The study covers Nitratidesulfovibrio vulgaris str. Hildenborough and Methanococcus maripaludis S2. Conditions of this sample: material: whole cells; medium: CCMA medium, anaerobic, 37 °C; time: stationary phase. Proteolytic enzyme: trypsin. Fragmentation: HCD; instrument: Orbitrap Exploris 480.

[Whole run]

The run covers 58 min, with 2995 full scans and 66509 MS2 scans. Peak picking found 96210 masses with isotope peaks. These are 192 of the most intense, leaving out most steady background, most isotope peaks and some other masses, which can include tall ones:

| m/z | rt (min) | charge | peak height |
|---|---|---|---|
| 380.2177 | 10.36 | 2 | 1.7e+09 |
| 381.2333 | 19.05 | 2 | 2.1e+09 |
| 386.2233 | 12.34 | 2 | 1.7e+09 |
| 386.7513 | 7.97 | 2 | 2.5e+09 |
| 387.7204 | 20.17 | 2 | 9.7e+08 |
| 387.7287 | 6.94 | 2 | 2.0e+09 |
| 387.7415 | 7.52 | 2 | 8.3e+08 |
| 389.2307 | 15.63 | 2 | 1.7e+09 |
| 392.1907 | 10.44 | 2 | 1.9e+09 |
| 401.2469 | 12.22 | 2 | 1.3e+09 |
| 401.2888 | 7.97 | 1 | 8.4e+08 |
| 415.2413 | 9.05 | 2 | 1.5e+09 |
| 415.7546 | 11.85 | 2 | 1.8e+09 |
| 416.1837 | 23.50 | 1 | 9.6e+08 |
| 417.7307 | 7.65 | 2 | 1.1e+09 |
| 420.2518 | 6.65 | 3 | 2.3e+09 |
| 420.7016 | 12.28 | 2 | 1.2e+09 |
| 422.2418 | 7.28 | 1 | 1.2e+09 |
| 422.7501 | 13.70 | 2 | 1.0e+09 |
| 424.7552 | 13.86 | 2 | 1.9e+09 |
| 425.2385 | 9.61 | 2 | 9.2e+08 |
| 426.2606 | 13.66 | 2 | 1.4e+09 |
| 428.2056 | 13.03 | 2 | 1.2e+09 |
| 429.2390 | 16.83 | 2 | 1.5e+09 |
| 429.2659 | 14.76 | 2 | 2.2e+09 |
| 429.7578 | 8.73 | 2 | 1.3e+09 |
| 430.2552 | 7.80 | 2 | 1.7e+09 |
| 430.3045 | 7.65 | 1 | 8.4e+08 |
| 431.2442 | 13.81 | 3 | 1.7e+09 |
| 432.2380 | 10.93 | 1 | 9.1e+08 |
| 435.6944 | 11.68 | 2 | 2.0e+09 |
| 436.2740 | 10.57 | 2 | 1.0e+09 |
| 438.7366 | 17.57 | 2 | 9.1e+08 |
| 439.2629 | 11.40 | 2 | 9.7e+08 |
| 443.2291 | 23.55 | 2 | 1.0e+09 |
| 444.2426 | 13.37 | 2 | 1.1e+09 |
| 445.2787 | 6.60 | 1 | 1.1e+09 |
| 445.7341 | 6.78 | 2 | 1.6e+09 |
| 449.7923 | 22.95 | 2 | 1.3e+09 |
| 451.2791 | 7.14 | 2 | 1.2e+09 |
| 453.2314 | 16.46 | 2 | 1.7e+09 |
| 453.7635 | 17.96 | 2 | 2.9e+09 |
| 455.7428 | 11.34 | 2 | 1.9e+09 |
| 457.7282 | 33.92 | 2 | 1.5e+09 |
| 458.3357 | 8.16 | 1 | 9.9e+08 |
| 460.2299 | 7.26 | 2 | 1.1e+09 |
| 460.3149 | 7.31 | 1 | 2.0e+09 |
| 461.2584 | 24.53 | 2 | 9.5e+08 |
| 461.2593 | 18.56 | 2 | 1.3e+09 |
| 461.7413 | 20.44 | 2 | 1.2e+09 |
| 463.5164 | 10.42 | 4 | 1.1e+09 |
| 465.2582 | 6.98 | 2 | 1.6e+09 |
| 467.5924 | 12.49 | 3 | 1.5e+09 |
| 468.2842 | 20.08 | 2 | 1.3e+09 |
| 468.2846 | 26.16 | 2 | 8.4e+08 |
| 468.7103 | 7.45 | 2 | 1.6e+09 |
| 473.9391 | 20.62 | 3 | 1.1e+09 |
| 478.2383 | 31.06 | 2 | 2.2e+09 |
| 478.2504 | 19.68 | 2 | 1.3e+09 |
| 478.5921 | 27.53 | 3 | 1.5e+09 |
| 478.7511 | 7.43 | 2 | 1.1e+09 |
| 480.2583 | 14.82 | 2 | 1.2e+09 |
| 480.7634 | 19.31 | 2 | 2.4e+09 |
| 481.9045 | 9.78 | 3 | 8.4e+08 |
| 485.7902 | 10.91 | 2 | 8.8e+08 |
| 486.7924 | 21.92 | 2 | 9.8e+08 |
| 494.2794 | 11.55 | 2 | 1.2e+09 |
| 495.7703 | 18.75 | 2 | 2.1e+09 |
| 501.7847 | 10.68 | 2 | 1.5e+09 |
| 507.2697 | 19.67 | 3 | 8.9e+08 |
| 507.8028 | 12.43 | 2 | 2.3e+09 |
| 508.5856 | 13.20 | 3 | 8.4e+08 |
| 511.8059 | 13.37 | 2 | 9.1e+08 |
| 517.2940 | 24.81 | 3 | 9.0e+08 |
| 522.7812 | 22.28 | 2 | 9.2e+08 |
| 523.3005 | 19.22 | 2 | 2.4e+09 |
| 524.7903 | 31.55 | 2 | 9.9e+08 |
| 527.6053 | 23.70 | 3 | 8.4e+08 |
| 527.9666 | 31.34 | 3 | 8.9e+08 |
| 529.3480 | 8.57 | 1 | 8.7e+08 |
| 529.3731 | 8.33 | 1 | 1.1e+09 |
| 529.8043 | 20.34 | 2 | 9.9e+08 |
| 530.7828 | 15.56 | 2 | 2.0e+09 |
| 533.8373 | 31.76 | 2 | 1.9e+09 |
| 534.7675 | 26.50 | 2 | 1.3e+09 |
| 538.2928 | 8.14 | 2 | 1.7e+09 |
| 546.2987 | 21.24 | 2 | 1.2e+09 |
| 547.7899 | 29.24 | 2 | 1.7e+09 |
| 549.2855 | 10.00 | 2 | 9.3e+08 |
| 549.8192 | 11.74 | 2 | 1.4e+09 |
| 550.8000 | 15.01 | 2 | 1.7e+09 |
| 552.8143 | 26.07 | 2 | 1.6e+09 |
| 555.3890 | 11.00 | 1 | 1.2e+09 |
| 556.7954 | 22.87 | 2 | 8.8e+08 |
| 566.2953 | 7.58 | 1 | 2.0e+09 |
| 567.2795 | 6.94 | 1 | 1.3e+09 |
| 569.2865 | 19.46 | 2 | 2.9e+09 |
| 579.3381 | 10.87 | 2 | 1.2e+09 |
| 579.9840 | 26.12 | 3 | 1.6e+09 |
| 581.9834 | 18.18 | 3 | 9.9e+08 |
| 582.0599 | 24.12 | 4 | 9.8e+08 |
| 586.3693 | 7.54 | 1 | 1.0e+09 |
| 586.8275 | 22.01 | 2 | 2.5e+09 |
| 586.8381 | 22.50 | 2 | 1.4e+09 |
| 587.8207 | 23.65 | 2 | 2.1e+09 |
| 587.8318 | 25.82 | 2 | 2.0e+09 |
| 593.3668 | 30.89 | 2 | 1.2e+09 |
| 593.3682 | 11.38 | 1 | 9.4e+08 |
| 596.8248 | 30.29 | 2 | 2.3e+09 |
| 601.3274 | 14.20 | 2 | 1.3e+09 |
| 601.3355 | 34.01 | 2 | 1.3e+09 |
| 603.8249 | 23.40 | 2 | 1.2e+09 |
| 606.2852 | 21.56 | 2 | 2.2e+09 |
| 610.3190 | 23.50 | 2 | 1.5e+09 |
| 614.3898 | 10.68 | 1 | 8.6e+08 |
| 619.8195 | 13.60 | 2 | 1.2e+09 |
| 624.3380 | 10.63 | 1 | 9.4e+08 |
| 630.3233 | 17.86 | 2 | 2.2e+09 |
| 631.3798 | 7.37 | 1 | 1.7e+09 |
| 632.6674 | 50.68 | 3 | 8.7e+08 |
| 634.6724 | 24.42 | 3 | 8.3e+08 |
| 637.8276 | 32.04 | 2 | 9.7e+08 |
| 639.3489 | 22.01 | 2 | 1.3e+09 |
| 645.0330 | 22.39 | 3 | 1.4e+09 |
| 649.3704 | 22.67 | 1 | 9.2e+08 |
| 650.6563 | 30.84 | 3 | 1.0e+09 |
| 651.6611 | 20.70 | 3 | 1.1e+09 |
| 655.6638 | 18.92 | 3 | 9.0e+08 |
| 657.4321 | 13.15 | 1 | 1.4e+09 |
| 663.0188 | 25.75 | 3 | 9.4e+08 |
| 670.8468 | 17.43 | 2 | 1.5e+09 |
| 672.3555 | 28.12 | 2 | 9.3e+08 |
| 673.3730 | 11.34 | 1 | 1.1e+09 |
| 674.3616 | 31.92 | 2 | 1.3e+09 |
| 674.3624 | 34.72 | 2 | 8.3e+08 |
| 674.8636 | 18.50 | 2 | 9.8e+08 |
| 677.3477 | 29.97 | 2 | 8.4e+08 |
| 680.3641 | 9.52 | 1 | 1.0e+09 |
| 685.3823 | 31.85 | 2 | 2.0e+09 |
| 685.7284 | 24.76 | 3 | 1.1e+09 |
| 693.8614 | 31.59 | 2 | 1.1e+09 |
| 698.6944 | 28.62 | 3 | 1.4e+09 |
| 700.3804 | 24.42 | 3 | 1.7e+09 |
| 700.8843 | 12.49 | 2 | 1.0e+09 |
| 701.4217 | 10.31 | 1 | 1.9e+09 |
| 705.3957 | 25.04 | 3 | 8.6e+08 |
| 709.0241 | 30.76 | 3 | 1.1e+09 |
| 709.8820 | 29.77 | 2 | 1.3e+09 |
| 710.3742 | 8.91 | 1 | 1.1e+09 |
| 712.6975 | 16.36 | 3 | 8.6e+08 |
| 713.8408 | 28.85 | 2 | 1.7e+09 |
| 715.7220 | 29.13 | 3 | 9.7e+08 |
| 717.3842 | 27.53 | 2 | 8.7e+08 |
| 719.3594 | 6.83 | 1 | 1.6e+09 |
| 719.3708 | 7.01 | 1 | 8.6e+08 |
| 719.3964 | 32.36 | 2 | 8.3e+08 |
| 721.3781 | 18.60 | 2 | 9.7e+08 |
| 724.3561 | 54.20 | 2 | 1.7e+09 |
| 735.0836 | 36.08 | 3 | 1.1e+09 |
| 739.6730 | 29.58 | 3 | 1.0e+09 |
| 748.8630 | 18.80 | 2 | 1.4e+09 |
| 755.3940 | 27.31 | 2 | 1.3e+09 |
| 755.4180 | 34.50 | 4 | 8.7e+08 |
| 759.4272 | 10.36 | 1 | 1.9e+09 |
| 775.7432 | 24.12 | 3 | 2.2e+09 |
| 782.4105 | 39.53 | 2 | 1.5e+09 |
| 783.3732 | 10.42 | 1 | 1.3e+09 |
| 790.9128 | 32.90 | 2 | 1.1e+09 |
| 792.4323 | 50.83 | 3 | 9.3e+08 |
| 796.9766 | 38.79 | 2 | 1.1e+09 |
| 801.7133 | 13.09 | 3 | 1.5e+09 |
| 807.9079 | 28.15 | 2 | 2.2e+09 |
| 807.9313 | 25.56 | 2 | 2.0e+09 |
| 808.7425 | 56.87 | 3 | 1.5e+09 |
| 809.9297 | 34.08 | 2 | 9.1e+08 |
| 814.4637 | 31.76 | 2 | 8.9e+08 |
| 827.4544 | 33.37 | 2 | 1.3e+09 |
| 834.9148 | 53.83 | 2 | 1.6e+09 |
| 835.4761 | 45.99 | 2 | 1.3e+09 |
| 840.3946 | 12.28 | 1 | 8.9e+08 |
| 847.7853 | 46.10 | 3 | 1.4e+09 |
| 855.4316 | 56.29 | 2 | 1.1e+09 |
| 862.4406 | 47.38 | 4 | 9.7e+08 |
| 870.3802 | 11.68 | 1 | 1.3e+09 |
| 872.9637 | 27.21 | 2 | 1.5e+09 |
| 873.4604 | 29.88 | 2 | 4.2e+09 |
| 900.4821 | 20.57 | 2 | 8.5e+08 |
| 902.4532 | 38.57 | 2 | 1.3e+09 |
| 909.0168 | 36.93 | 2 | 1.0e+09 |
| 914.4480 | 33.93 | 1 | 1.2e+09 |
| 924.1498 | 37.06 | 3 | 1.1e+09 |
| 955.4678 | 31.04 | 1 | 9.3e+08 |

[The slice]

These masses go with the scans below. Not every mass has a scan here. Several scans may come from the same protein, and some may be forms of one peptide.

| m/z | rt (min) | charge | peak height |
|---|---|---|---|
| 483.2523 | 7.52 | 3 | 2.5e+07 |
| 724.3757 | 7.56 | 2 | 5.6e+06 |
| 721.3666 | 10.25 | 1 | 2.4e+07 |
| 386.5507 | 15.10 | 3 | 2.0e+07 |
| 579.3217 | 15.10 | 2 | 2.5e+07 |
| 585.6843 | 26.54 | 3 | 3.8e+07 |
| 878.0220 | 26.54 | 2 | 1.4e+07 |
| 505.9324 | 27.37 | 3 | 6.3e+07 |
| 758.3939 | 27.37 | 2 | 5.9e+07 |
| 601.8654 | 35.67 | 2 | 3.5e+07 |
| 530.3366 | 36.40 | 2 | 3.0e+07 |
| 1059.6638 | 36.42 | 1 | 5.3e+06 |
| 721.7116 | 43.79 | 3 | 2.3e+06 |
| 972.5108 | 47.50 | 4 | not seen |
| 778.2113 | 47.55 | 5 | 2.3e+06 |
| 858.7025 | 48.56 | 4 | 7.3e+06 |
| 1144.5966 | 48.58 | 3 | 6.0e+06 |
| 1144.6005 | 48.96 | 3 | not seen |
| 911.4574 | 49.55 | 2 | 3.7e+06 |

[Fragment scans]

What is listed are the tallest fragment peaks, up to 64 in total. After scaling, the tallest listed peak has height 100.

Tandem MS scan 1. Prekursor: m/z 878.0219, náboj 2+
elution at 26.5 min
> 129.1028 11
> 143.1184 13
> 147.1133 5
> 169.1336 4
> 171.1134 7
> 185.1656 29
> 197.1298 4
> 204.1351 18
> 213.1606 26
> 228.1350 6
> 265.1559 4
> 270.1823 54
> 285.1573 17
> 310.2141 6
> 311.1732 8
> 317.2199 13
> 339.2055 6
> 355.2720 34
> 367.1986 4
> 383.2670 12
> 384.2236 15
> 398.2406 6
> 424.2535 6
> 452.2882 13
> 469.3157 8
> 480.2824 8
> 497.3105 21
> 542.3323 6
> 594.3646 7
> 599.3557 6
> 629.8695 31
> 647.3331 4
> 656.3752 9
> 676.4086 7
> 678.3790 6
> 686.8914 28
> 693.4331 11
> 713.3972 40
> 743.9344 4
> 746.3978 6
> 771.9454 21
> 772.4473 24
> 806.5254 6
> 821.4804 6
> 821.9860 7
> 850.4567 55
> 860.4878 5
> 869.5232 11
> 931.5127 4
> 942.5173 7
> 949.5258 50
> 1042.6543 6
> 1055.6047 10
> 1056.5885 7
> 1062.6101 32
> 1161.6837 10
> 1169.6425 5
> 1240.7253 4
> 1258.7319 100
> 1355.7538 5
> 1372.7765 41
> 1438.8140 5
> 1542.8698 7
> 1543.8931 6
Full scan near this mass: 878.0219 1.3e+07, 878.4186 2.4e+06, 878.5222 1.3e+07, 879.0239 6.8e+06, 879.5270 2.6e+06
Peak labels: y1 = 147.1133; y2 = 204.1351; y3 = 317.2199; y5 = 542.3323; y6 = 599.3557; y7 = 656.3752; y8 = 713.3972; y9 = 850.4567; y10 = 949.5258; y11 = 1062.6101; y12 = 1161.6837; y13 = 1258.7319; y13++ = 629.8695; y14 = 1372.7765; y14++ = 686.8914; y16 = 1542.8698; y16++ = 771.9454; y17++ = 821.4804; b2 = 213.1606; b3 = 270.1823; b4 = 383.2670; b5 = 497.3105; b6 = 594.3646; b7 = 693.4331; b10 = 1042.6543; b15 = 1438.8140; y1-H2O = 129.1028; y14-NH3 = 1355.7538; y14-NH3++ = 678.3790; b5-NH3 = 480.2824; b7-NH3 = 676.4086; a2 = 185.1656; a4 = 355.2720; a5 = 469.3157; GI-CO internal = 143.1184; PV-CO internal = 169.1336; GI internal = 171.1134; PV internal = 197.1298; IN internal = 228.1350; GIN internal = 285.1573; PVI internal = 310.2141; NPV internal = 311.1732; PQI internal = 339.2055; VGIN internal = 384.2236; y16++ isotope = 772.4473; y17++ isotope = 821.9860
Assignment: LVGINPVIVHGGGPQIGK
Estimated confidence: 0.99

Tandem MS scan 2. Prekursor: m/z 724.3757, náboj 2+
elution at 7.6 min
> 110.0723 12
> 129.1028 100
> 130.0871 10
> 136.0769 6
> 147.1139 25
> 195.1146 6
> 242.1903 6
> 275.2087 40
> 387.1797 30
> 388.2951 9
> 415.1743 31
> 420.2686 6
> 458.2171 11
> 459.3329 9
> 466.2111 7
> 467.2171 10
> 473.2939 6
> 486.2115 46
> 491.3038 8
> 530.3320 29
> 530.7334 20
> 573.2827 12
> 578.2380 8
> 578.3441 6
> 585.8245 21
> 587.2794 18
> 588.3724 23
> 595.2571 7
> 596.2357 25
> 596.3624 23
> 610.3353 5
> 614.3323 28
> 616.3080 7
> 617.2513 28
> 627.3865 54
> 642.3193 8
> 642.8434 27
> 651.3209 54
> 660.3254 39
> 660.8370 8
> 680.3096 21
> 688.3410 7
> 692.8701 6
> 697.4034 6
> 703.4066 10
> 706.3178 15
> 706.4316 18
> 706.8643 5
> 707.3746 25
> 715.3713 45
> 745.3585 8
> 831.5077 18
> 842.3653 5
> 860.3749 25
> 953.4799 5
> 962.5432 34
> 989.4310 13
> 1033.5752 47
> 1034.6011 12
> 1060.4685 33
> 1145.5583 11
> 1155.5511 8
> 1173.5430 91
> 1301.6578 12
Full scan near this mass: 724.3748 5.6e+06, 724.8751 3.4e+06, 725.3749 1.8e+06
Peak labels: y1 = 147.1139; y2 = 275.2087; y3 = 388.2951; y4 = 459.3329; y5 = 588.3724; y6 = 703.4066; y7 = 831.5077; y8 = 962.5432; y9 = 1033.5752; y10++ = 585.8245; y11++ = 614.3323; y12++ = 642.8434; b4 = 415.1743; b5 = 486.2115; b6 = 617.2513; b7 = 745.3585; b8 = 860.3749; b9 = 989.4310; b10 = 1060.4685; b10++ = 530.7334; b11 = 1173.5430; b11++ = 587.2794; b12 = 1301.6578; b12++ = 651.3209; y1-H2O = 129.1028; y1-NH3 = 130.0871; b8-H2O = 842.3653; b11-H2O = 1155.5511; b12-H2O++ = 642.3193; a4 = 387.1797; a5 = 458.2171; parent-H2O++ = 715.3713; LK internal = 242.1903; Imm-H = 110.0723; Imm-Y = 136.0769
Assignment: YGGHAMKDEALKK
Estimated confidence: 0.99

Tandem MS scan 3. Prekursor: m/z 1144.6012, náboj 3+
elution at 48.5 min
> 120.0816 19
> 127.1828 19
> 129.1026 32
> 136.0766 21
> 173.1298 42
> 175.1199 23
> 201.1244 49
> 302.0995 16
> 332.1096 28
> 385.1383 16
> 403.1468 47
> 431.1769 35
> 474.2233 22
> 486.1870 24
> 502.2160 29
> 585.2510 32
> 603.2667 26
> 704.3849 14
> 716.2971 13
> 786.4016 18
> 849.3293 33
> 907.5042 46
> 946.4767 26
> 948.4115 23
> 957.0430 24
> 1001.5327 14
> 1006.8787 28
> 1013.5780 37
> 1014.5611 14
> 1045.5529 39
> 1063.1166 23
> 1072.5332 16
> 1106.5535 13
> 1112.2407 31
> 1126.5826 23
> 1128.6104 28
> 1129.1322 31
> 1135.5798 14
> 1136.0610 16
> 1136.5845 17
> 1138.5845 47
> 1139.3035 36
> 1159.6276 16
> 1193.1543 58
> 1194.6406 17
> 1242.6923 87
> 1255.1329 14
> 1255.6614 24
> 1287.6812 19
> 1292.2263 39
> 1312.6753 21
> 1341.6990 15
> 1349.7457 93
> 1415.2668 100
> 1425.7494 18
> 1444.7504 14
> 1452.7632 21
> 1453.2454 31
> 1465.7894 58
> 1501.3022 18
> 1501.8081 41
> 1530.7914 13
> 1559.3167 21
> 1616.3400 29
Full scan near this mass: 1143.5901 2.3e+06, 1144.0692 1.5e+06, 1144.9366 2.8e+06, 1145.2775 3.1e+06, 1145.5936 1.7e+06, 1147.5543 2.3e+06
Peak labels: y7 = 704.3849; y9 = 946.4767; y10 = 1045.5529; y12 = 1287.6812; y17++ = 907.5042; y18++ = 957.0430; y19++ = 1013.5780; y20++ = 1063.1166; y22++ = 1193.1543; y23++ = 1242.6923; y24++ = 1292.2263; y25++ = 1349.7457; y26++ = 1415.2668; y27++ = 1465.7894; y28++ = 1501.3022; y30++ = 1616.3400; b2 = 201.1244; b4 = 431.1769; b5 = 502.2160; b6 = 603.2667; b8 = 849.3293; b9 = 948.4115; y1-H2O = 129.1026; b6-H2O = 585.2510; b7-H2O = 716.2971; a2 = 173.1298; a5 = 474.2233; parent-H2O+++ = 1138.5845; DDA internal = 302.0995; TDD internal = 332.1096; TDDA internal = 403.1468; y28++ isotope = 1501.8081
Assignment: VTDDATMDVVEMVLVGKVNKEIVNQMNLAGAK
Estimated confidence: 0.99

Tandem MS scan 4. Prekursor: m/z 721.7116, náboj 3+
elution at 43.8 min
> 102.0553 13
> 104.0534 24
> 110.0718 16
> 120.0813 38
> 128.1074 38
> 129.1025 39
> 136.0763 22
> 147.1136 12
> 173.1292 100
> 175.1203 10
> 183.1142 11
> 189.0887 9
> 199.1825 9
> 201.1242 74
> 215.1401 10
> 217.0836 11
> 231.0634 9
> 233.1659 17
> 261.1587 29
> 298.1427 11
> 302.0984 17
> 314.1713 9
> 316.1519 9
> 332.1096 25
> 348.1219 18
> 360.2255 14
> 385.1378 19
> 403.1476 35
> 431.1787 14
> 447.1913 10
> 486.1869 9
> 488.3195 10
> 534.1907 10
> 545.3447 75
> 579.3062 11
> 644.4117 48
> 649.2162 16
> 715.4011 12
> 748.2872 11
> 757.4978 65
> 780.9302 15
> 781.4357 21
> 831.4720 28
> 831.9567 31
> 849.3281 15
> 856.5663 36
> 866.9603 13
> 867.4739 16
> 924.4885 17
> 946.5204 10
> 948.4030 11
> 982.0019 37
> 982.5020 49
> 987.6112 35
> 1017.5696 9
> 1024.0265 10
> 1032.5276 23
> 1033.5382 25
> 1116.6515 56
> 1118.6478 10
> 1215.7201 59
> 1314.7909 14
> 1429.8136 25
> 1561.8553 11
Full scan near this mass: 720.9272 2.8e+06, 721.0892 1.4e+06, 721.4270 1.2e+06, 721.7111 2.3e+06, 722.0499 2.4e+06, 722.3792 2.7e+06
Relative to scan 3, this peptide measures about 1268.67 Da lighter. The peaks in common include scan 3's b2, b4, b8 and b9. Moved by the same mass, divided by the ion's charge: that scan's y26++ to 780.9302 (y14++ here), y30++ to 982.0019 (y18++ here).
Peak labels: y1 = 147.1136; y2 = 261.1587; y3 = 360.2255; y4 = 488.3195; y5 = 545.3447; y6 = 644.4117; y7 = 757.4978; y8 = 856.5663; y9 = 987.6112; y10 = 1116.6515; y11 = 1215.7201; y12 = 1314.7909; y13 = 1429.8136; y14++ = 780.9302; y17++ = 924.4885; y18++ = 982.0019; y19++ = 1032.5276; b2 = 201.1242; b3 = 316.1519; b4 = 431.1787; b8 = 849.3281; b9 = 948.4030; y1-H2O = 129.1025; b2-H2O = 183.1142; b3-H2O = 298.1427; a2 = 173.1292; TD-CO internal = 189.0887; TD internal = 217.0836; DD internal = 231.0634; DDA internal = 302.0984; DVV internal = 314.1713; TDD internal = 332.1096; TMD internal = 348.1219; TDDA internal = 403.1476; TMDV internal = 447.1913; Imm-E = 102.0553; Imm-M = 104.0534; y14++ isotope = 781.4357; y18++ isotope = 982.5020
Assignment: VTDDATMDVVEMVLVGKVNK
Estimated confidence: 0.99

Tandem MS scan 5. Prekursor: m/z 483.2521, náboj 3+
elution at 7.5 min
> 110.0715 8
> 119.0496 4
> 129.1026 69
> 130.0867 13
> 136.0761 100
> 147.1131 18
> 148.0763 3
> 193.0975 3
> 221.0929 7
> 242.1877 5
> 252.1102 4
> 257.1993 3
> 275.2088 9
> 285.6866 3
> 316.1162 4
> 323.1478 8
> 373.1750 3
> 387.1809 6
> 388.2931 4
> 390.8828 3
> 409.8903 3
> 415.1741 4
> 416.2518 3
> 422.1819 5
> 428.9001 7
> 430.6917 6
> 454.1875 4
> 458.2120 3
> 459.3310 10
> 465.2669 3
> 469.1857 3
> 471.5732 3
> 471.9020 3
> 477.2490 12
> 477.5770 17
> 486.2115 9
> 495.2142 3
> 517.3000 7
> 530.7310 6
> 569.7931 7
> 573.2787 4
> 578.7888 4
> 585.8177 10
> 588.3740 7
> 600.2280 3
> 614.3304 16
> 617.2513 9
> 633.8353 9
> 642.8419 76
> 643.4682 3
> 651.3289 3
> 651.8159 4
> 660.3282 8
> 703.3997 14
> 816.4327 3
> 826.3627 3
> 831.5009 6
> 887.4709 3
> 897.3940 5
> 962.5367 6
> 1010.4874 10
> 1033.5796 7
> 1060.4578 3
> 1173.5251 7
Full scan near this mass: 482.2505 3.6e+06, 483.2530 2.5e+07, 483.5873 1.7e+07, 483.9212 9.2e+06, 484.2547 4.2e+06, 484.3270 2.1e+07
The same neutral mass as scan 2, at another charge and at about the same time. The peaks in common include that scan's y5, y6, y7, y8, y9, y10++, y11++ and y12++.
Peak labels: y1 = 147.1131; y2 = 275.2088; y3 = 388.2931; y4 = 459.3310; y5 = 588.3740; y6 = 703.3997; y7 = 831.5009; y7++ = 416.2518; y8 = 962.5367; y9 = 1033.5796; y10++ = 585.8177; y10+++ = 390.8828; y11++ = 614.3304; y11+++ = 409.8903; y12++ = 642.8419; y12+++ = 428.9001; b2 = 221.0929; b4 = 415.1741; b5 = 486.2115; b6 = 617.2513; b7++ = 373.1750; b8++ = 430.6917; b9++ = 495.2142; b10 = 1060.4578; b10++ = 530.7310; y1-H2O = 129.1026; y1-NH3 = 130.0867; y2-H2O = 257.1993; y5-H2O++ = 285.6866; y12-H2O++ = 633.8353; b8-NH3++ = 422.1819; a2 = 193.0975; a4 = 387.1809; parent-H2O+++ = 477.2490; parent-NH3+++ = 477.5770; LK internal = 242.1877; GGH internal = 252.1102; DEA internal = 316.1162; GGHA internal = 323.1478; Imm-H = 110.0715; Imm-Y = 136.0761
Assignment: YGGHAMKDEALKK
Estimated confidence: 0.99

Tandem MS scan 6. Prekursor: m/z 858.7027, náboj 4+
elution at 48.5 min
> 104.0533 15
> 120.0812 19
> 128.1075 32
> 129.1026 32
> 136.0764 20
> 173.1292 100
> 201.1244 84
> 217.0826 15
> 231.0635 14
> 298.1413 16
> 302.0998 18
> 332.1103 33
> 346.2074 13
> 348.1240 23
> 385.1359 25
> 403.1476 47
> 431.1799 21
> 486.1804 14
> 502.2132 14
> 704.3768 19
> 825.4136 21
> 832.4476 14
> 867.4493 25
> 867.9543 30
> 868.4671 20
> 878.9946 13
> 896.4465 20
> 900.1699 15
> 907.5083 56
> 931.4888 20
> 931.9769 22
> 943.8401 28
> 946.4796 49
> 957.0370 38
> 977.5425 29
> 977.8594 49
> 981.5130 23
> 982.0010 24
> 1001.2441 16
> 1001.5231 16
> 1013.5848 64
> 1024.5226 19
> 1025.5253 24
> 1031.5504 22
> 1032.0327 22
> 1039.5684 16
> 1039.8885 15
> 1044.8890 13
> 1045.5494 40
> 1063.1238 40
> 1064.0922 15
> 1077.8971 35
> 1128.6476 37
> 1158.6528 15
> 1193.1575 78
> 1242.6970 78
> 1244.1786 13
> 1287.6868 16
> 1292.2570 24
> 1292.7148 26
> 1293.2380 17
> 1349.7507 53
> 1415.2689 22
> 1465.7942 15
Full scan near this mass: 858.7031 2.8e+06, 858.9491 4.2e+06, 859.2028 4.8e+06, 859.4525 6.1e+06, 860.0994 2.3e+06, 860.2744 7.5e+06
Same neutral mass as scan 3, in a different charge state and at about the same time. The peaks in common include that scan's y18++, y19++, y20++, y22++, y23++, y25++, y26++ and y27++.
Peak labels: y4 = 346.2074; y7 = 704.3768; y8 = 832.4476; y9 = 946.4796; y10 = 1045.5494; y11 = 1158.6528; y12 = 1287.6868; y16++ = 878.9946; y17++ = 907.5083; y18++ = 957.0370; y19++ = 1013.5848; y20++ = 1063.1238; y21++ = 1128.6476; y22++ = 1193.1575; y23++ = 1242.6970; y25++ = 1349.7507; y25+++ = 900.1699; y26++ = 1415.2689; y26+++ = 943.8401; y27++ = 1465.7942; y27+++ = 977.5425; y29+++ = 1039.5684; y30+++ = 1077.8971; b2 = 201.1244; b4 = 431.1799; b5 = 502.2132; b24+++ = 867.4493; y1-H2O = 129.1026; b3-H2O = 298.1413; a2 = 173.1292; TD internal = 217.0826; DD internal = 231.0635; DDA internal = 302.0998; TDD internal = 332.1103; TMD internal = 348.1240; TDDA internal = 403.1476; Imm-M = 104.0533
Assignment: VTDDATMDVVEMVLVGKVNKEIVNQMNLAGAK
Estimated confidence: 0.99

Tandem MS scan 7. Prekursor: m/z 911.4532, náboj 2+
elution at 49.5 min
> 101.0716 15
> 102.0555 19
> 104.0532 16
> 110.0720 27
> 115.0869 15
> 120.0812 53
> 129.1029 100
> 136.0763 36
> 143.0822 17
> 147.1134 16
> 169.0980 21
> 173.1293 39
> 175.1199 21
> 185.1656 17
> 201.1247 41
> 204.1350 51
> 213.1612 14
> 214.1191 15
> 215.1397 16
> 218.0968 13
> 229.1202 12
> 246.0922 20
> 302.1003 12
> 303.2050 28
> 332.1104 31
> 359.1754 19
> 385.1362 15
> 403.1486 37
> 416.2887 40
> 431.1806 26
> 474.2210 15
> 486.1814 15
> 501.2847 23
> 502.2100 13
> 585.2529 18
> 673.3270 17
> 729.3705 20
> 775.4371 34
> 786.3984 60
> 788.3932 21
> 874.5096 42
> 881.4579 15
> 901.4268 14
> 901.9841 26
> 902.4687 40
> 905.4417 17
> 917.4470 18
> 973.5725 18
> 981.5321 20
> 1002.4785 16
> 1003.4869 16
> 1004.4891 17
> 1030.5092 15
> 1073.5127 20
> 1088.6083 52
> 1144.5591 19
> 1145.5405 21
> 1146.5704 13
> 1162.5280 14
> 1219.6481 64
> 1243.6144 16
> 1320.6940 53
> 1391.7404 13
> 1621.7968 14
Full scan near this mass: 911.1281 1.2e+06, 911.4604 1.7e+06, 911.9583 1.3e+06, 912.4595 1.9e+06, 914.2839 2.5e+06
Relative to scan 4, the neutral mass is about 341.22 Da lighter. Recurring here: scan 4's b2, b4 and y1. Moved by the same mass: that scan's y10 to 775.4371 (y7 here), y11 to 874.5096 (y8 here), y12 to 973.5725 (y9 here), y13 to 1088.6083 (y10 here).
Peak labels: y1 = 147.1134; y2 = 204.1350; y3 = 303.2050; y4 = 416.2887; y7 = 775.4371; y8 = 874.5096; y9 = 973.5725; y10 = 1088.6083; y11 = 1219.6481; y12 = 1320.6940; y13 = 1391.7404; y15 = 1621.7968; b2 = 201.1247; b4 = 431.1806; b5 = 502.2100; y1-H2O = 129.1029; b6-H2O = 585.2529; a2 = 173.1293; a5 = 474.2210; DDA internal = 302.1003; TDD internal = 332.1104; TDDA internal = 403.1486; Imm-E = 102.0555; Imm-M = 104.0532
Assignment: VTDDATMDVVEMVLVGK
Estimated confidence: 0.99
Probably co-isolated: NMITGAAQMDGAIIVVAATDGPMPQTR [z=3] - y1 = 175.1199; b2 = 246.0922; b3 = 359.1754; y6 = 729.3705; y7 = 786.3984; y8 = 901.4268; y9 = 1002.4785; y10 = 1073.5127; y12 = 1243.6144

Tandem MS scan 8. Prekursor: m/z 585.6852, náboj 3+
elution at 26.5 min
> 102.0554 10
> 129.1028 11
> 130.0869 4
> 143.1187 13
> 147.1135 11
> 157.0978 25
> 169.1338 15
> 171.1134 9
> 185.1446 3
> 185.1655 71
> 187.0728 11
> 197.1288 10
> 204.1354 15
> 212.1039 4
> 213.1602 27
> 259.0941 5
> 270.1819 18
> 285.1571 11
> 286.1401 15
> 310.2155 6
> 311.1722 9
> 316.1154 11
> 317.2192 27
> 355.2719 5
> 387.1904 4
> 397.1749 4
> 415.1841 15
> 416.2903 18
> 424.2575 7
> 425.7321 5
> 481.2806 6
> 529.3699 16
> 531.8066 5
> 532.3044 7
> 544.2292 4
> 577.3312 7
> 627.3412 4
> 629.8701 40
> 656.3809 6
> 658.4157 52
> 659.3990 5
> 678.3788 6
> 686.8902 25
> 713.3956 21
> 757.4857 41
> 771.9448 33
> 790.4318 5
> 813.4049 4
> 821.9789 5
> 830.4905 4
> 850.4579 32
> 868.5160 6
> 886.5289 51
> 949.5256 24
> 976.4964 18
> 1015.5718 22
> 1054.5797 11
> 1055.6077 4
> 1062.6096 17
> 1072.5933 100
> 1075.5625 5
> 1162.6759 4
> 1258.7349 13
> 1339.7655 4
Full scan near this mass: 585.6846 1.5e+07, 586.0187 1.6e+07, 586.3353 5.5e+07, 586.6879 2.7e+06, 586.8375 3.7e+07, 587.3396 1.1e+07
The same neutral mass as scan 1, in a different charge state and at about the same time. Shared peaks include scan 1's y8, y9, y10, y11, y13, y13++, y14++ and y16++.
Peak labels: y1 = 147.1135; y2 = 204.1354; y3 = 317.2192; y7 = 656.3809; y8 = 713.3956; y9 = 850.4579; y9++ = 425.7321; y10 = 949.5256; y11 = 1062.6096; y11++ = 531.8066; y13 = 1258.7349; y13++ = 629.8701; y14++ = 686.8902; y16++ = 771.9448; b2 = 213.1602; b3 = 270.1819; y1-H2O = 129.1028; y1-NH3 = 130.0869; y14-NH3++ = 678.3788; b6-NH3 = 577.3312; a2 = 185.1655; GI-CO internal = 143.1187; VG internal = 157.0978; PV-CO internal = 169.1338; GI internal = 171.1134; PV internal = 197.1288; NP internal = 212.1039; GIN internal = 285.1571; PVI internal = 310.2155; NPV internal = 311.1722; INPV internal = 424.2575; y11++ isotope = 532.3044
Assignment: LVGINPVIVHGGGPQIGK
Estimated confidence: 0.99

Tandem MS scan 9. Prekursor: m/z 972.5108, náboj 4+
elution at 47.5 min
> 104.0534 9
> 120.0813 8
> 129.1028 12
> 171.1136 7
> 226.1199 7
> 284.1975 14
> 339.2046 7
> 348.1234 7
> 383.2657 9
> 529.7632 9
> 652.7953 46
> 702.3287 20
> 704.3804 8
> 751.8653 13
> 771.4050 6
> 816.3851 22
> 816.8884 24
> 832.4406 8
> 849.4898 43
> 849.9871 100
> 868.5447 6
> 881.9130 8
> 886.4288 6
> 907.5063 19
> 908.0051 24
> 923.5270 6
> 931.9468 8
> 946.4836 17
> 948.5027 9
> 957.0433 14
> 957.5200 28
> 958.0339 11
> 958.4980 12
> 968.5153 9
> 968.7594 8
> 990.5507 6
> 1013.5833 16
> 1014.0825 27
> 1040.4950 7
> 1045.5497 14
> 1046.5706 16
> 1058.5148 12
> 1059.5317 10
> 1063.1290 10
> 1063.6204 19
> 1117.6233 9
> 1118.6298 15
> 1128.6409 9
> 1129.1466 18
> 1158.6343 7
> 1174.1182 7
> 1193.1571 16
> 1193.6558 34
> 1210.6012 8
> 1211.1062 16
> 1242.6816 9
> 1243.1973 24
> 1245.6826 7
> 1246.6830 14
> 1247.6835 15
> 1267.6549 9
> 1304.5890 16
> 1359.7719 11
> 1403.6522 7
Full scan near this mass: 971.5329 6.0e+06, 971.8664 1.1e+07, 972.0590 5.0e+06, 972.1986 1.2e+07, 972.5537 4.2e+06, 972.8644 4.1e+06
Relative to scan 3, the neutral mass is about 455.23 Da heavier. Shared peaks include scan 3's y9, y10, y17++, y18++, y19++, y20++, y22++ and y23++. Shifted by that mass: that scan's b4 to 886.4288 (b8 here), b6 to 1058.5148 (b10 here), b8 to 1304.5890 (b12 here), b9 to 1403.6522 (b13 here).
Peak labels: y7 = 704.3804; y8 = 832.4406; y9 = 946.4836; y10 = 1045.5497; y11 = 1158.6343; y17++ = 907.5063; y18++ = 957.0433; y19++ = 1013.5833; y20++ = 1063.1290; y21++ = 1128.6409; y22++ = 1193.1571; y23++ = 1242.6816; b7 = 771.4050; b8 = 886.4288; b10 = 1058.5148; b10++ = 529.7632; b12 = 1304.5890; b12++ = 652.7953; b13 = 1403.6522; b13++ = 702.3287; b14++ = 751.8653; b15++ = 816.3851; b16++ = 881.9130; y1-H2O = 129.1028; b10-H2O = 1040.4950; TMD internal = 348.1234; Imm-M = 104.0534; b15++ isotope = 816.8884; y17++ isotope = 908.0051; y19++ isotope = 1014.0825; y21++ isotope = 1129.1466; y22++ isotope = 1193.6558
Assignment: EGLRVTDDATMDVVEMVLVGKVNKEIVNQMNLAGAK
Estimated confidence: 0.90

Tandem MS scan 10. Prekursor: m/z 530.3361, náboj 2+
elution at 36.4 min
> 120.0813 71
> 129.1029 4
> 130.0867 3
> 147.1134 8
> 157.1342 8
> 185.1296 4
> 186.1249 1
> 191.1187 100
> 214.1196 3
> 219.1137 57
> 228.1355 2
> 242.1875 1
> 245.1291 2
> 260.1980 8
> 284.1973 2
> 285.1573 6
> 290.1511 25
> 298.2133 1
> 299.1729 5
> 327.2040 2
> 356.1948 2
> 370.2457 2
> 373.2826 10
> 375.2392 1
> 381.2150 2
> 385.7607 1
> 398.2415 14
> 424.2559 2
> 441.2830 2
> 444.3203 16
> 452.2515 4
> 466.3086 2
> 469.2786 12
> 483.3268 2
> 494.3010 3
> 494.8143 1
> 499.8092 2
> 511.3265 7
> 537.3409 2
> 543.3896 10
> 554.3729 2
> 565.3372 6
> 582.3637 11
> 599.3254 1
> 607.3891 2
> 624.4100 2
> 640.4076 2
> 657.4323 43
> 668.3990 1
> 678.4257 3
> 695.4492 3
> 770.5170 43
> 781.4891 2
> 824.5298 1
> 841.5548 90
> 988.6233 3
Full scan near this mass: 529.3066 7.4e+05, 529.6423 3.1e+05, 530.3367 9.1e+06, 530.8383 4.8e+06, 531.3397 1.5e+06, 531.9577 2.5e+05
Peak labels: y1 = 147.1134; y2 = 260.1980; y3 = 373.2826; y4 = 444.3203; y5 = 543.3896; y6 = 657.4323; y7 = 770.5170; y7++ = 385.7607; y8 = 841.5548; y9 = 988.6233; y9++ = 494.8143; b2 = 219.1137; b3 = 290.1511; y1-H2O = 129.1029; y1-NH3 = 130.0867; y2-H2O = 242.1875; y6-NH3 = 640.4076; y8-NH3 = 824.5298; b6-NH3 = 599.3254; a2 = 191.1187; AL-CO internal = 157.1342; AL internal = 185.1296; NV-CO internal = 186.1249; NV internal = 214.1196; LN internal = 228.1355; VAL internal = 284.1973; NVA internal = 285.1573; ALL internal = 298.2133; ALN internal = 299.1729; LNV internal = 327.2040; ALNV internal = 398.2415; Imm-F = 120.0813
Assignment: AFALNVALLK
Estimated confidence: 0.99

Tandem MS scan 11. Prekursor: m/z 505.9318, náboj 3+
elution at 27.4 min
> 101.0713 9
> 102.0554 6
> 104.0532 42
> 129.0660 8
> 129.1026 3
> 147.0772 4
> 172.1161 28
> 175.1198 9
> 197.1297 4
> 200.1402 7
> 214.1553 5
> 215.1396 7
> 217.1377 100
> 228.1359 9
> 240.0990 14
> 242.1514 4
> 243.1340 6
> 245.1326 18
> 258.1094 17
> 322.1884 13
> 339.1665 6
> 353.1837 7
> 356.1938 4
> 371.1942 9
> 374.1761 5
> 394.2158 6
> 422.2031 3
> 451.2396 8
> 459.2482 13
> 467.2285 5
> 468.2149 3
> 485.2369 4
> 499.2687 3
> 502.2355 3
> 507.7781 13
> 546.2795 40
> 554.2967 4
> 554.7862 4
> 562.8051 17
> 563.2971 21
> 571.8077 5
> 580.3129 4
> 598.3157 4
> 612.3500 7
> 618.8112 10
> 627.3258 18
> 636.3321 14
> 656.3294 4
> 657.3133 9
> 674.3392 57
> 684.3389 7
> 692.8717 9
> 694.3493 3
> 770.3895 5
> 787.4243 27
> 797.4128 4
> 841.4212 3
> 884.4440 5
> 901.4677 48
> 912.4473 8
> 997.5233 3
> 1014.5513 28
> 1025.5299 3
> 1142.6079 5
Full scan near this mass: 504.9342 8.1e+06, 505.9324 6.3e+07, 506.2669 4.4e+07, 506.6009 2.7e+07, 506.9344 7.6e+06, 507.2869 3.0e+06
Peak labels: y1 = 175.1198; y2 = 322.1884; y3 = 459.2482; y4 = 546.2795; y5 = 674.3392; y6 = 787.4243; y6++ = 394.2158; y7 = 901.4677; y7++ = 451.2396; y8 = 1014.5513; y8++ = 507.7781; y9 = 1142.6079; y9++ = 571.8077; y10++ = 636.3321; y11++ = 692.8717; b2 = 245.1326; b3 = 374.1761; b4 = 502.2355; y5-H2O = 656.3294; y5-NH3 = 657.3133; y7-NH3 = 884.4440; y8-NH3 = 997.5233; y8-NH3++ = 499.2687; y9-H2O++ = 562.8051; y9-NH3++ = 563.2971; y10-H2O++ = 627.3258; a2 = 217.1377; LN-CO internal = 200.1402; QL-CO internal = 214.1553; LE-CO internal = 215.1396; LN internal = 228.1359; EQ-H2O internal = 240.0990; QL internal = 242.1514; LE internal = 243.1340; EQ internal = 258.1094; LEQ-H2O internal = 353.1837; QLN internal = 356.1938; LEQ internal = 371.1942; EQLN internal = 485.2369; Imm-Q = 101.0713; Imm-E = 102.0554; Imm-M = 104.0532
Assignment: MLEQLNIQSHFR
Estimated confidence: 0.99

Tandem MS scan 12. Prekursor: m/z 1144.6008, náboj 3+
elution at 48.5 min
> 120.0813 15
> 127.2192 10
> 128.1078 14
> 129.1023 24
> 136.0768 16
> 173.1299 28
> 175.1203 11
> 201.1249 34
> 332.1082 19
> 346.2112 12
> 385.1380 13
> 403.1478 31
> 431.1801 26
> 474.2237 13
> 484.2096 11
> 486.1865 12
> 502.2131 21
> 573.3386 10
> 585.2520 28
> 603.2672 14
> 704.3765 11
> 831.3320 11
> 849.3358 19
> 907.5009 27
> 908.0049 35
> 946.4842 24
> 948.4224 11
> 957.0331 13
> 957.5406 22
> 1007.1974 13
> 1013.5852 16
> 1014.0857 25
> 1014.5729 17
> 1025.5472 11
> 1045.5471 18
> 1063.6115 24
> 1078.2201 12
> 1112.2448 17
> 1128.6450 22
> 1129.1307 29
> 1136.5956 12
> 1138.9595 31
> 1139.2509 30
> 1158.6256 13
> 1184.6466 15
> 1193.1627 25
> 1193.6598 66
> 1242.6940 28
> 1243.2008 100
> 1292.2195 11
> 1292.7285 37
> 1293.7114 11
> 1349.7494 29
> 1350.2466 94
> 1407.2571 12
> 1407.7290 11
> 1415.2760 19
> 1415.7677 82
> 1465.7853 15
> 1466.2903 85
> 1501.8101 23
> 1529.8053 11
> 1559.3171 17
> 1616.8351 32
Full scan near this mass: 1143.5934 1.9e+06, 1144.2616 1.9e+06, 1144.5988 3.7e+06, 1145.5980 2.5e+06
Same neutral mass as scan 6, in a different charge state and at about the same time. Shared peaks include that scan's y18++, y19++, y21++, y22++, y23++, y25++, y26++ and y27++.
Peak labels: y4 = 346.2112; y6 = 573.3386; y7 = 704.3765; y9 = 946.4842; y10 = 1045.5471; y11 = 1158.6256; y13 = 1415.7677; y14 = 1529.8053; y17++ = 907.5009; y18++ = 957.0331; y19++ = 1013.5852; y21++ = 1128.6450; y22++ = 1193.1627; y23++ = 1242.6940; y24++ = 1292.2195; y25++ = 1349.7494; y26++ = 1415.2760; y27++ = 1465.7853; b2 = 201.1249; b4 = 431.1801; b5 = 502.2131; b6 = 603.2672; b8 = 849.3358; y1-H2O = 129.1023; y22-NH3++ = 1184.6466; b5-H2O = 484.2096; b6-H2O = 585.2520; b8-H2O = 831.3320; a2 = 173.1299; a5 = 474.2237; TDD internal = 332.1082; TDDA internal = 403.1478; y17++ isotope = 908.0049; y18++ isotope = 957.5406; y19++ isotope = 1014.0857; y22++ isotope = 1193.6598
Assignment: VTDDATMDVVEMVLVGKVNKEIVNQMNLAGAK
Estimated confidence: 0.99

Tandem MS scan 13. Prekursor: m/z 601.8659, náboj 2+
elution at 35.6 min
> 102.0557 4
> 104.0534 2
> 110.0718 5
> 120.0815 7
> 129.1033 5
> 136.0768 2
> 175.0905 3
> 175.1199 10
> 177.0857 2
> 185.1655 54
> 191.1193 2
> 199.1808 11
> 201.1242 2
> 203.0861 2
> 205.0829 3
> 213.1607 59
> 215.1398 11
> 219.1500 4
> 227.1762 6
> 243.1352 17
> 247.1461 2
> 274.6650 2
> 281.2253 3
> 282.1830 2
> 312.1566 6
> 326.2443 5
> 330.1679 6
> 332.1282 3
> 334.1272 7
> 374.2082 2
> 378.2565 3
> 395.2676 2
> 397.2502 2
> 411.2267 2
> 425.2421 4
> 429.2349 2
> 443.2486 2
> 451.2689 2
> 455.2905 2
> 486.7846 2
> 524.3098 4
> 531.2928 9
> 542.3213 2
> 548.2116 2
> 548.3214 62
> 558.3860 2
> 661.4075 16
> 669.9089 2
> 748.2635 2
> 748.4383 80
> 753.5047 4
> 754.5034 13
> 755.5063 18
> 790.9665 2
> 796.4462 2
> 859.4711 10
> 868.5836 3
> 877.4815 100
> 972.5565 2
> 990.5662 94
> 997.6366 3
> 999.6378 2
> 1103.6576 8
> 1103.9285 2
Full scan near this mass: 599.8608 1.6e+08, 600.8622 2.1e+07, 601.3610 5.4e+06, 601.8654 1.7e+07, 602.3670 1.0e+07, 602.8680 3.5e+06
Peak labels: y1 = 175.1199; y3 = 451.2689; y4 = 548.3214; y5 = 661.4075; y6 = 748.4383; y7 = 877.4815; y8 = 990.5662; y9 = 1103.6576; b2 = 213.1607; b3 = 326.2443; b4 = 455.2905; b5 = 542.3213; y4-NH3 = 531.2928; y7-H2O = 859.4711; y8-H2O = 972.5565; y8-H2O++ = 486.7846; b5-H2O = 524.3098; a2 = 185.1655; LI-CO internal = 199.1808; SL internal = 201.1242; IE-CO internal = 215.1398; LI internal = 227.1762; IE internal = 243.1352; IES-H2O internal = 312.1566; IES internal = 330.1679; LPY internal = 374.2082; LIES internal = 443.2486; Imm-E = 102.0557; Imm-Y = 136.0768
Assignment: VLIESLPYLR
Estimated confidence: 0.99

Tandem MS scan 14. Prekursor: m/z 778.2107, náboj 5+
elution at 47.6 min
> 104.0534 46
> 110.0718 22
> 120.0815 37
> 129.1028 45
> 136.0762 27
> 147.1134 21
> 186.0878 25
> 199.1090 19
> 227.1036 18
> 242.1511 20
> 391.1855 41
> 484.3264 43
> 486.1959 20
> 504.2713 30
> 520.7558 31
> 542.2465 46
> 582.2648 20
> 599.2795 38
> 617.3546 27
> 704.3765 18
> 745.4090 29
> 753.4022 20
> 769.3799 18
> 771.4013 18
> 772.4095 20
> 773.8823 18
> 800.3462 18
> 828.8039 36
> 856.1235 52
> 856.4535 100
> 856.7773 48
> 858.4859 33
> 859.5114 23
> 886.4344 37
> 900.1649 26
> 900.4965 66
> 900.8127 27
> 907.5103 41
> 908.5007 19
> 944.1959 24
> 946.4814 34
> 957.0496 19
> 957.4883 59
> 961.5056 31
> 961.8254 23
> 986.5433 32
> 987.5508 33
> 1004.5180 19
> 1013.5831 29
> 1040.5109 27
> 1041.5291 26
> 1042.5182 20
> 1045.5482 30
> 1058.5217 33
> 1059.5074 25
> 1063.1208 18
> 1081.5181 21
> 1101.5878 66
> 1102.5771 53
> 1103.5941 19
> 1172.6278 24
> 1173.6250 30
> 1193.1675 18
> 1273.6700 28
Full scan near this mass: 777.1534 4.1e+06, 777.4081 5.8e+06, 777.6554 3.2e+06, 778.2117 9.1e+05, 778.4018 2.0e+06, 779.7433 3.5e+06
The same neutral mass as scan 9, at another charge and at about the same time. The peaks in common include scan 9's y7, y9, y10, y17++, y18++, y19++, y20++ and y22++.
Peak labels: y1 = 147.1134; y7 = 704.3765; y9 = 946.4814; y10 = 1045.5482; y17++ = 907.5103; y18++ = 957.0496; y19++ = 1013.5831; y20++ = 1063.1208; y22++ = 1193.1675; y23+++ = 828.8039; y25+++ = 900.1649; b7 = 771.4013; b8 = 886.4344; b9 = 957.4883; b10 = 1058.5217; y1-H2O = 129.1028; b7-H2O = 753.4022; b10-H2O = 1040.5109; b10-H2O++ = 520.7558; LAG internal = 242.1511; Imm-M = 104.0534; y25+++ isotope = 900.4965
Assignment: EGLRVTDDATMDVVEMVLVGKVNKEIVNQMNLAGAK
Estimated confidence: 0.90
Probably co-isolated: NANDAISMIQTADGALQIIDEK [z=3] - b2 = 186.0878; y3 = 391.1855; b5 = 486.1959; y4 = 504.2713; b6 = 599.2795; y5 = 617.3546; y10 = 1101.5878; y11 = 1172.6278; y12 = 1273.6700

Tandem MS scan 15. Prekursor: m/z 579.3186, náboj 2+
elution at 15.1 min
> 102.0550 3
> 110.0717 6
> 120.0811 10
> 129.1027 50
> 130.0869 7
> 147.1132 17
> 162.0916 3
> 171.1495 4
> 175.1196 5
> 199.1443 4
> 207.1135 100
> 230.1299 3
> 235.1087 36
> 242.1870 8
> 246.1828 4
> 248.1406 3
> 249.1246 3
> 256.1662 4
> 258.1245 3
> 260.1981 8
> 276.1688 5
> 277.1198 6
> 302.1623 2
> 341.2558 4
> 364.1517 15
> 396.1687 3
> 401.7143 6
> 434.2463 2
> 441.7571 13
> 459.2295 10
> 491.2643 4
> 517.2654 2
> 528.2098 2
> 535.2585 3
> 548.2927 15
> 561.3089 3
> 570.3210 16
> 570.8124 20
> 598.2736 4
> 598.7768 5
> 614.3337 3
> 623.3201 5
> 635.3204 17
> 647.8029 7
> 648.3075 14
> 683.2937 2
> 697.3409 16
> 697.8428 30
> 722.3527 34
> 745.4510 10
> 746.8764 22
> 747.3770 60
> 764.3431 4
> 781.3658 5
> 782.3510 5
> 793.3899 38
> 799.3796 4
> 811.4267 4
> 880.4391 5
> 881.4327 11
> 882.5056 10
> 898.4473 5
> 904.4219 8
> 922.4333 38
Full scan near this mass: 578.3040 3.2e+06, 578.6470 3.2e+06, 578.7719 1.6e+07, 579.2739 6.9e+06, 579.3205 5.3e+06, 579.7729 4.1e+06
Peak labels: y1 = 147.1132; y2 = 260.1981; y7 = 745.4510; y8 = 882.5056; y8++ = 441.7571; b7 = 799.3796; b8 = 898.4473; y1-H2O = 129.1027; y1-NH3 = 130.0869; y2-H2O = 242.1870; y3-H2O = 341.2558; b2-H2O = 258.1245; b3-NH3 = 396.1687; b7-H2O = 781.3658; b7-NH3 = 782.3510; b8-H2O = 880.4391; a2 = 248.1406; parent-H2O++ = 570.3210; parent-NH3++ = 570.8124; Imm-E = 102.0550; Imm-H = 110.0717; Imm-F = 120.0811
Assignment: QFHGETVVIK
Estimated confidence: 0.90
Probably co-isolated: SFEASSGGGMVK [z=2] - b2 = 235.1087; y2 = 246.1828; b3 = 364.1517; y4 = 434.2463; y5 = 491.2643; y6 = 548.2927; y7 = 635.3204; y8 = 722.3527; y9 = 793.3899; y10 = 922.4333

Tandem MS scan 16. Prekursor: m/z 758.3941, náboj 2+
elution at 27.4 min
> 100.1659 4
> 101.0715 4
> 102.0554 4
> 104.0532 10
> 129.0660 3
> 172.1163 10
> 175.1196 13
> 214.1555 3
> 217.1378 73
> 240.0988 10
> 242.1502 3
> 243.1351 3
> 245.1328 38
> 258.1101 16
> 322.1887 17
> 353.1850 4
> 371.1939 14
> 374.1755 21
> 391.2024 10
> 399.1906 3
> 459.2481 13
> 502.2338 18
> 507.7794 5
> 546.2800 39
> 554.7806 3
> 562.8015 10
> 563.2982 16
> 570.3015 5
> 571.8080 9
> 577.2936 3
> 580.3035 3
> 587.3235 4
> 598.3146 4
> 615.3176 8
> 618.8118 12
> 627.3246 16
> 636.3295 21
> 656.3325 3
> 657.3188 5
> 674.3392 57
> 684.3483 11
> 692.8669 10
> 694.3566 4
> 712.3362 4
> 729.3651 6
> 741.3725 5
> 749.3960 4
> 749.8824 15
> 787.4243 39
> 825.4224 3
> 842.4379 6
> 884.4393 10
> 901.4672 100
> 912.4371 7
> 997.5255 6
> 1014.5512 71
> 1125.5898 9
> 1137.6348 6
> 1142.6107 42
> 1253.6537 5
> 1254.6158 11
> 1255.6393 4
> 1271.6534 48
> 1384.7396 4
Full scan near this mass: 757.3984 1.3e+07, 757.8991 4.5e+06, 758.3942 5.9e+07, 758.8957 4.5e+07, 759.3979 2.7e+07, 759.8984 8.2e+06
The same neutral mass as scan 11, in a different charge state and at about the same time. Recurring here: scan 11's y6, y7, y8, y8++, y9, y9++, y10++ and y11++.
Peak labels: y1 = 175.1196; y2 = 322.1887; y3 = 459.2481; y4 = 546.2800; y5 = 674.3392; y6 = 787.4243; y7 = 901.4672; y8 = 1014.5512; y8++ = 507.7794; y9 = 1142.6107; y9++ = 571.8080; y10 = 1271.6534; y10++ = 636.3295; y11 = 1384.7396; y11++ = 692.8669; b2 = 245.1328; b3 = 374.1755; b4 = 502.2338; b5 = 615.3176; b6 = 729.3651; y5-H2O = 656.3325; y5-NH3 = 657.3188; y7-NH3 = 884.4393; y8-NH3 = 997.5255; y9-NH3 = 1125.5898; y9-H2O++ = 562.8015; y9-NH3++ = 563.2982; y10-H2O = 1253.6537; y10-NH3 = 1254.6158; y10-H2O++ = 627.3246; b6-NH3 = 712.3362; b7-NH3 = 825.4224; a2 = 217.1378; a5 = 587.3235; parent-NH3++ = 749.8824; QL-CO internal = 214.1555; EQ-H2O internal = 240.0988; QL internal = 242.1502; LE internal = 243.1351; EQ internal = 258.1101; LEQ-H2O internal = 353.1850; LEQ internal = 371.1939; Imm-Q = 101.0715; Imm-E = 102.0554; Imm-M = 104.0532
Assignment: MLEQLNIQSHFR
Estimated confidence: 0.99

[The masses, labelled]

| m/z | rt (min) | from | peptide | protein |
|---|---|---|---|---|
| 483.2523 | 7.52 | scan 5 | YGGHAMKDEALKK | argB |
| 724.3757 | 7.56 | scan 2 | YGGHAMKDEALKK | argB |
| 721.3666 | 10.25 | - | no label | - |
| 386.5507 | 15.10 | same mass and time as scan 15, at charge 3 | QFHGETVVIK | argB |
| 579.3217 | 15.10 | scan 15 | QFHGETVVIK | argB |
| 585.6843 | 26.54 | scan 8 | LVGINPVIVHGGGPQIGK | argB |
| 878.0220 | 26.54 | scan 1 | LVGINPVIVHGGGPQIGK | argB |
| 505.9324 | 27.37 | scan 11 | MLEQLNIQSHFR | argB |
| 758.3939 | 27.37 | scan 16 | MLEQLNIQSHFR | argB |
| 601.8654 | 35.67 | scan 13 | VLIESLPYLR | argB |
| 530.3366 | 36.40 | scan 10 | AFALNVALLK | argB |
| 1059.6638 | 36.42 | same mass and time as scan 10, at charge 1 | AFALNVALLK | argB |
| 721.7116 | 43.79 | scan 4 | VTDDATMDVVEMVLVGKVNK | argB |
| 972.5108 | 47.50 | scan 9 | EGLRVTDDATMDVVEMVLVGKVNKEIVNQMNLAGAK | argB |
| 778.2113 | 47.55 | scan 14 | EGLRVTDDATMDVVEMVLVGKVNKEIVNQMNLAGAK | argB |
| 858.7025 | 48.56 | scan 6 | VTDDATMDVVEMVLVGKVNKEIVNQMNLAGAK | argB |
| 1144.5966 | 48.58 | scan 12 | VTDDATMDVVEMVLVGKVNKEIVNQMNLAGAK | argB |
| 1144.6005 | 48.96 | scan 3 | VTDDATMDVVEMVLVGKVNKEIVNQMNLAGAK | argB |
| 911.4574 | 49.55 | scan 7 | VTDDATMDVVEMVLVGK | argB |

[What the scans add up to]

- Scans 1, 2, 3, 4, 5, 6, 7, 8, 9, 10, 11, 12, 13, 14, 15 and 16: 10 peptides of Acetylglutamate kinase (argB, Q72C18, Nitratidesulfovibrio vulgaris). These scans cover residues 13-121 of its 308 residues.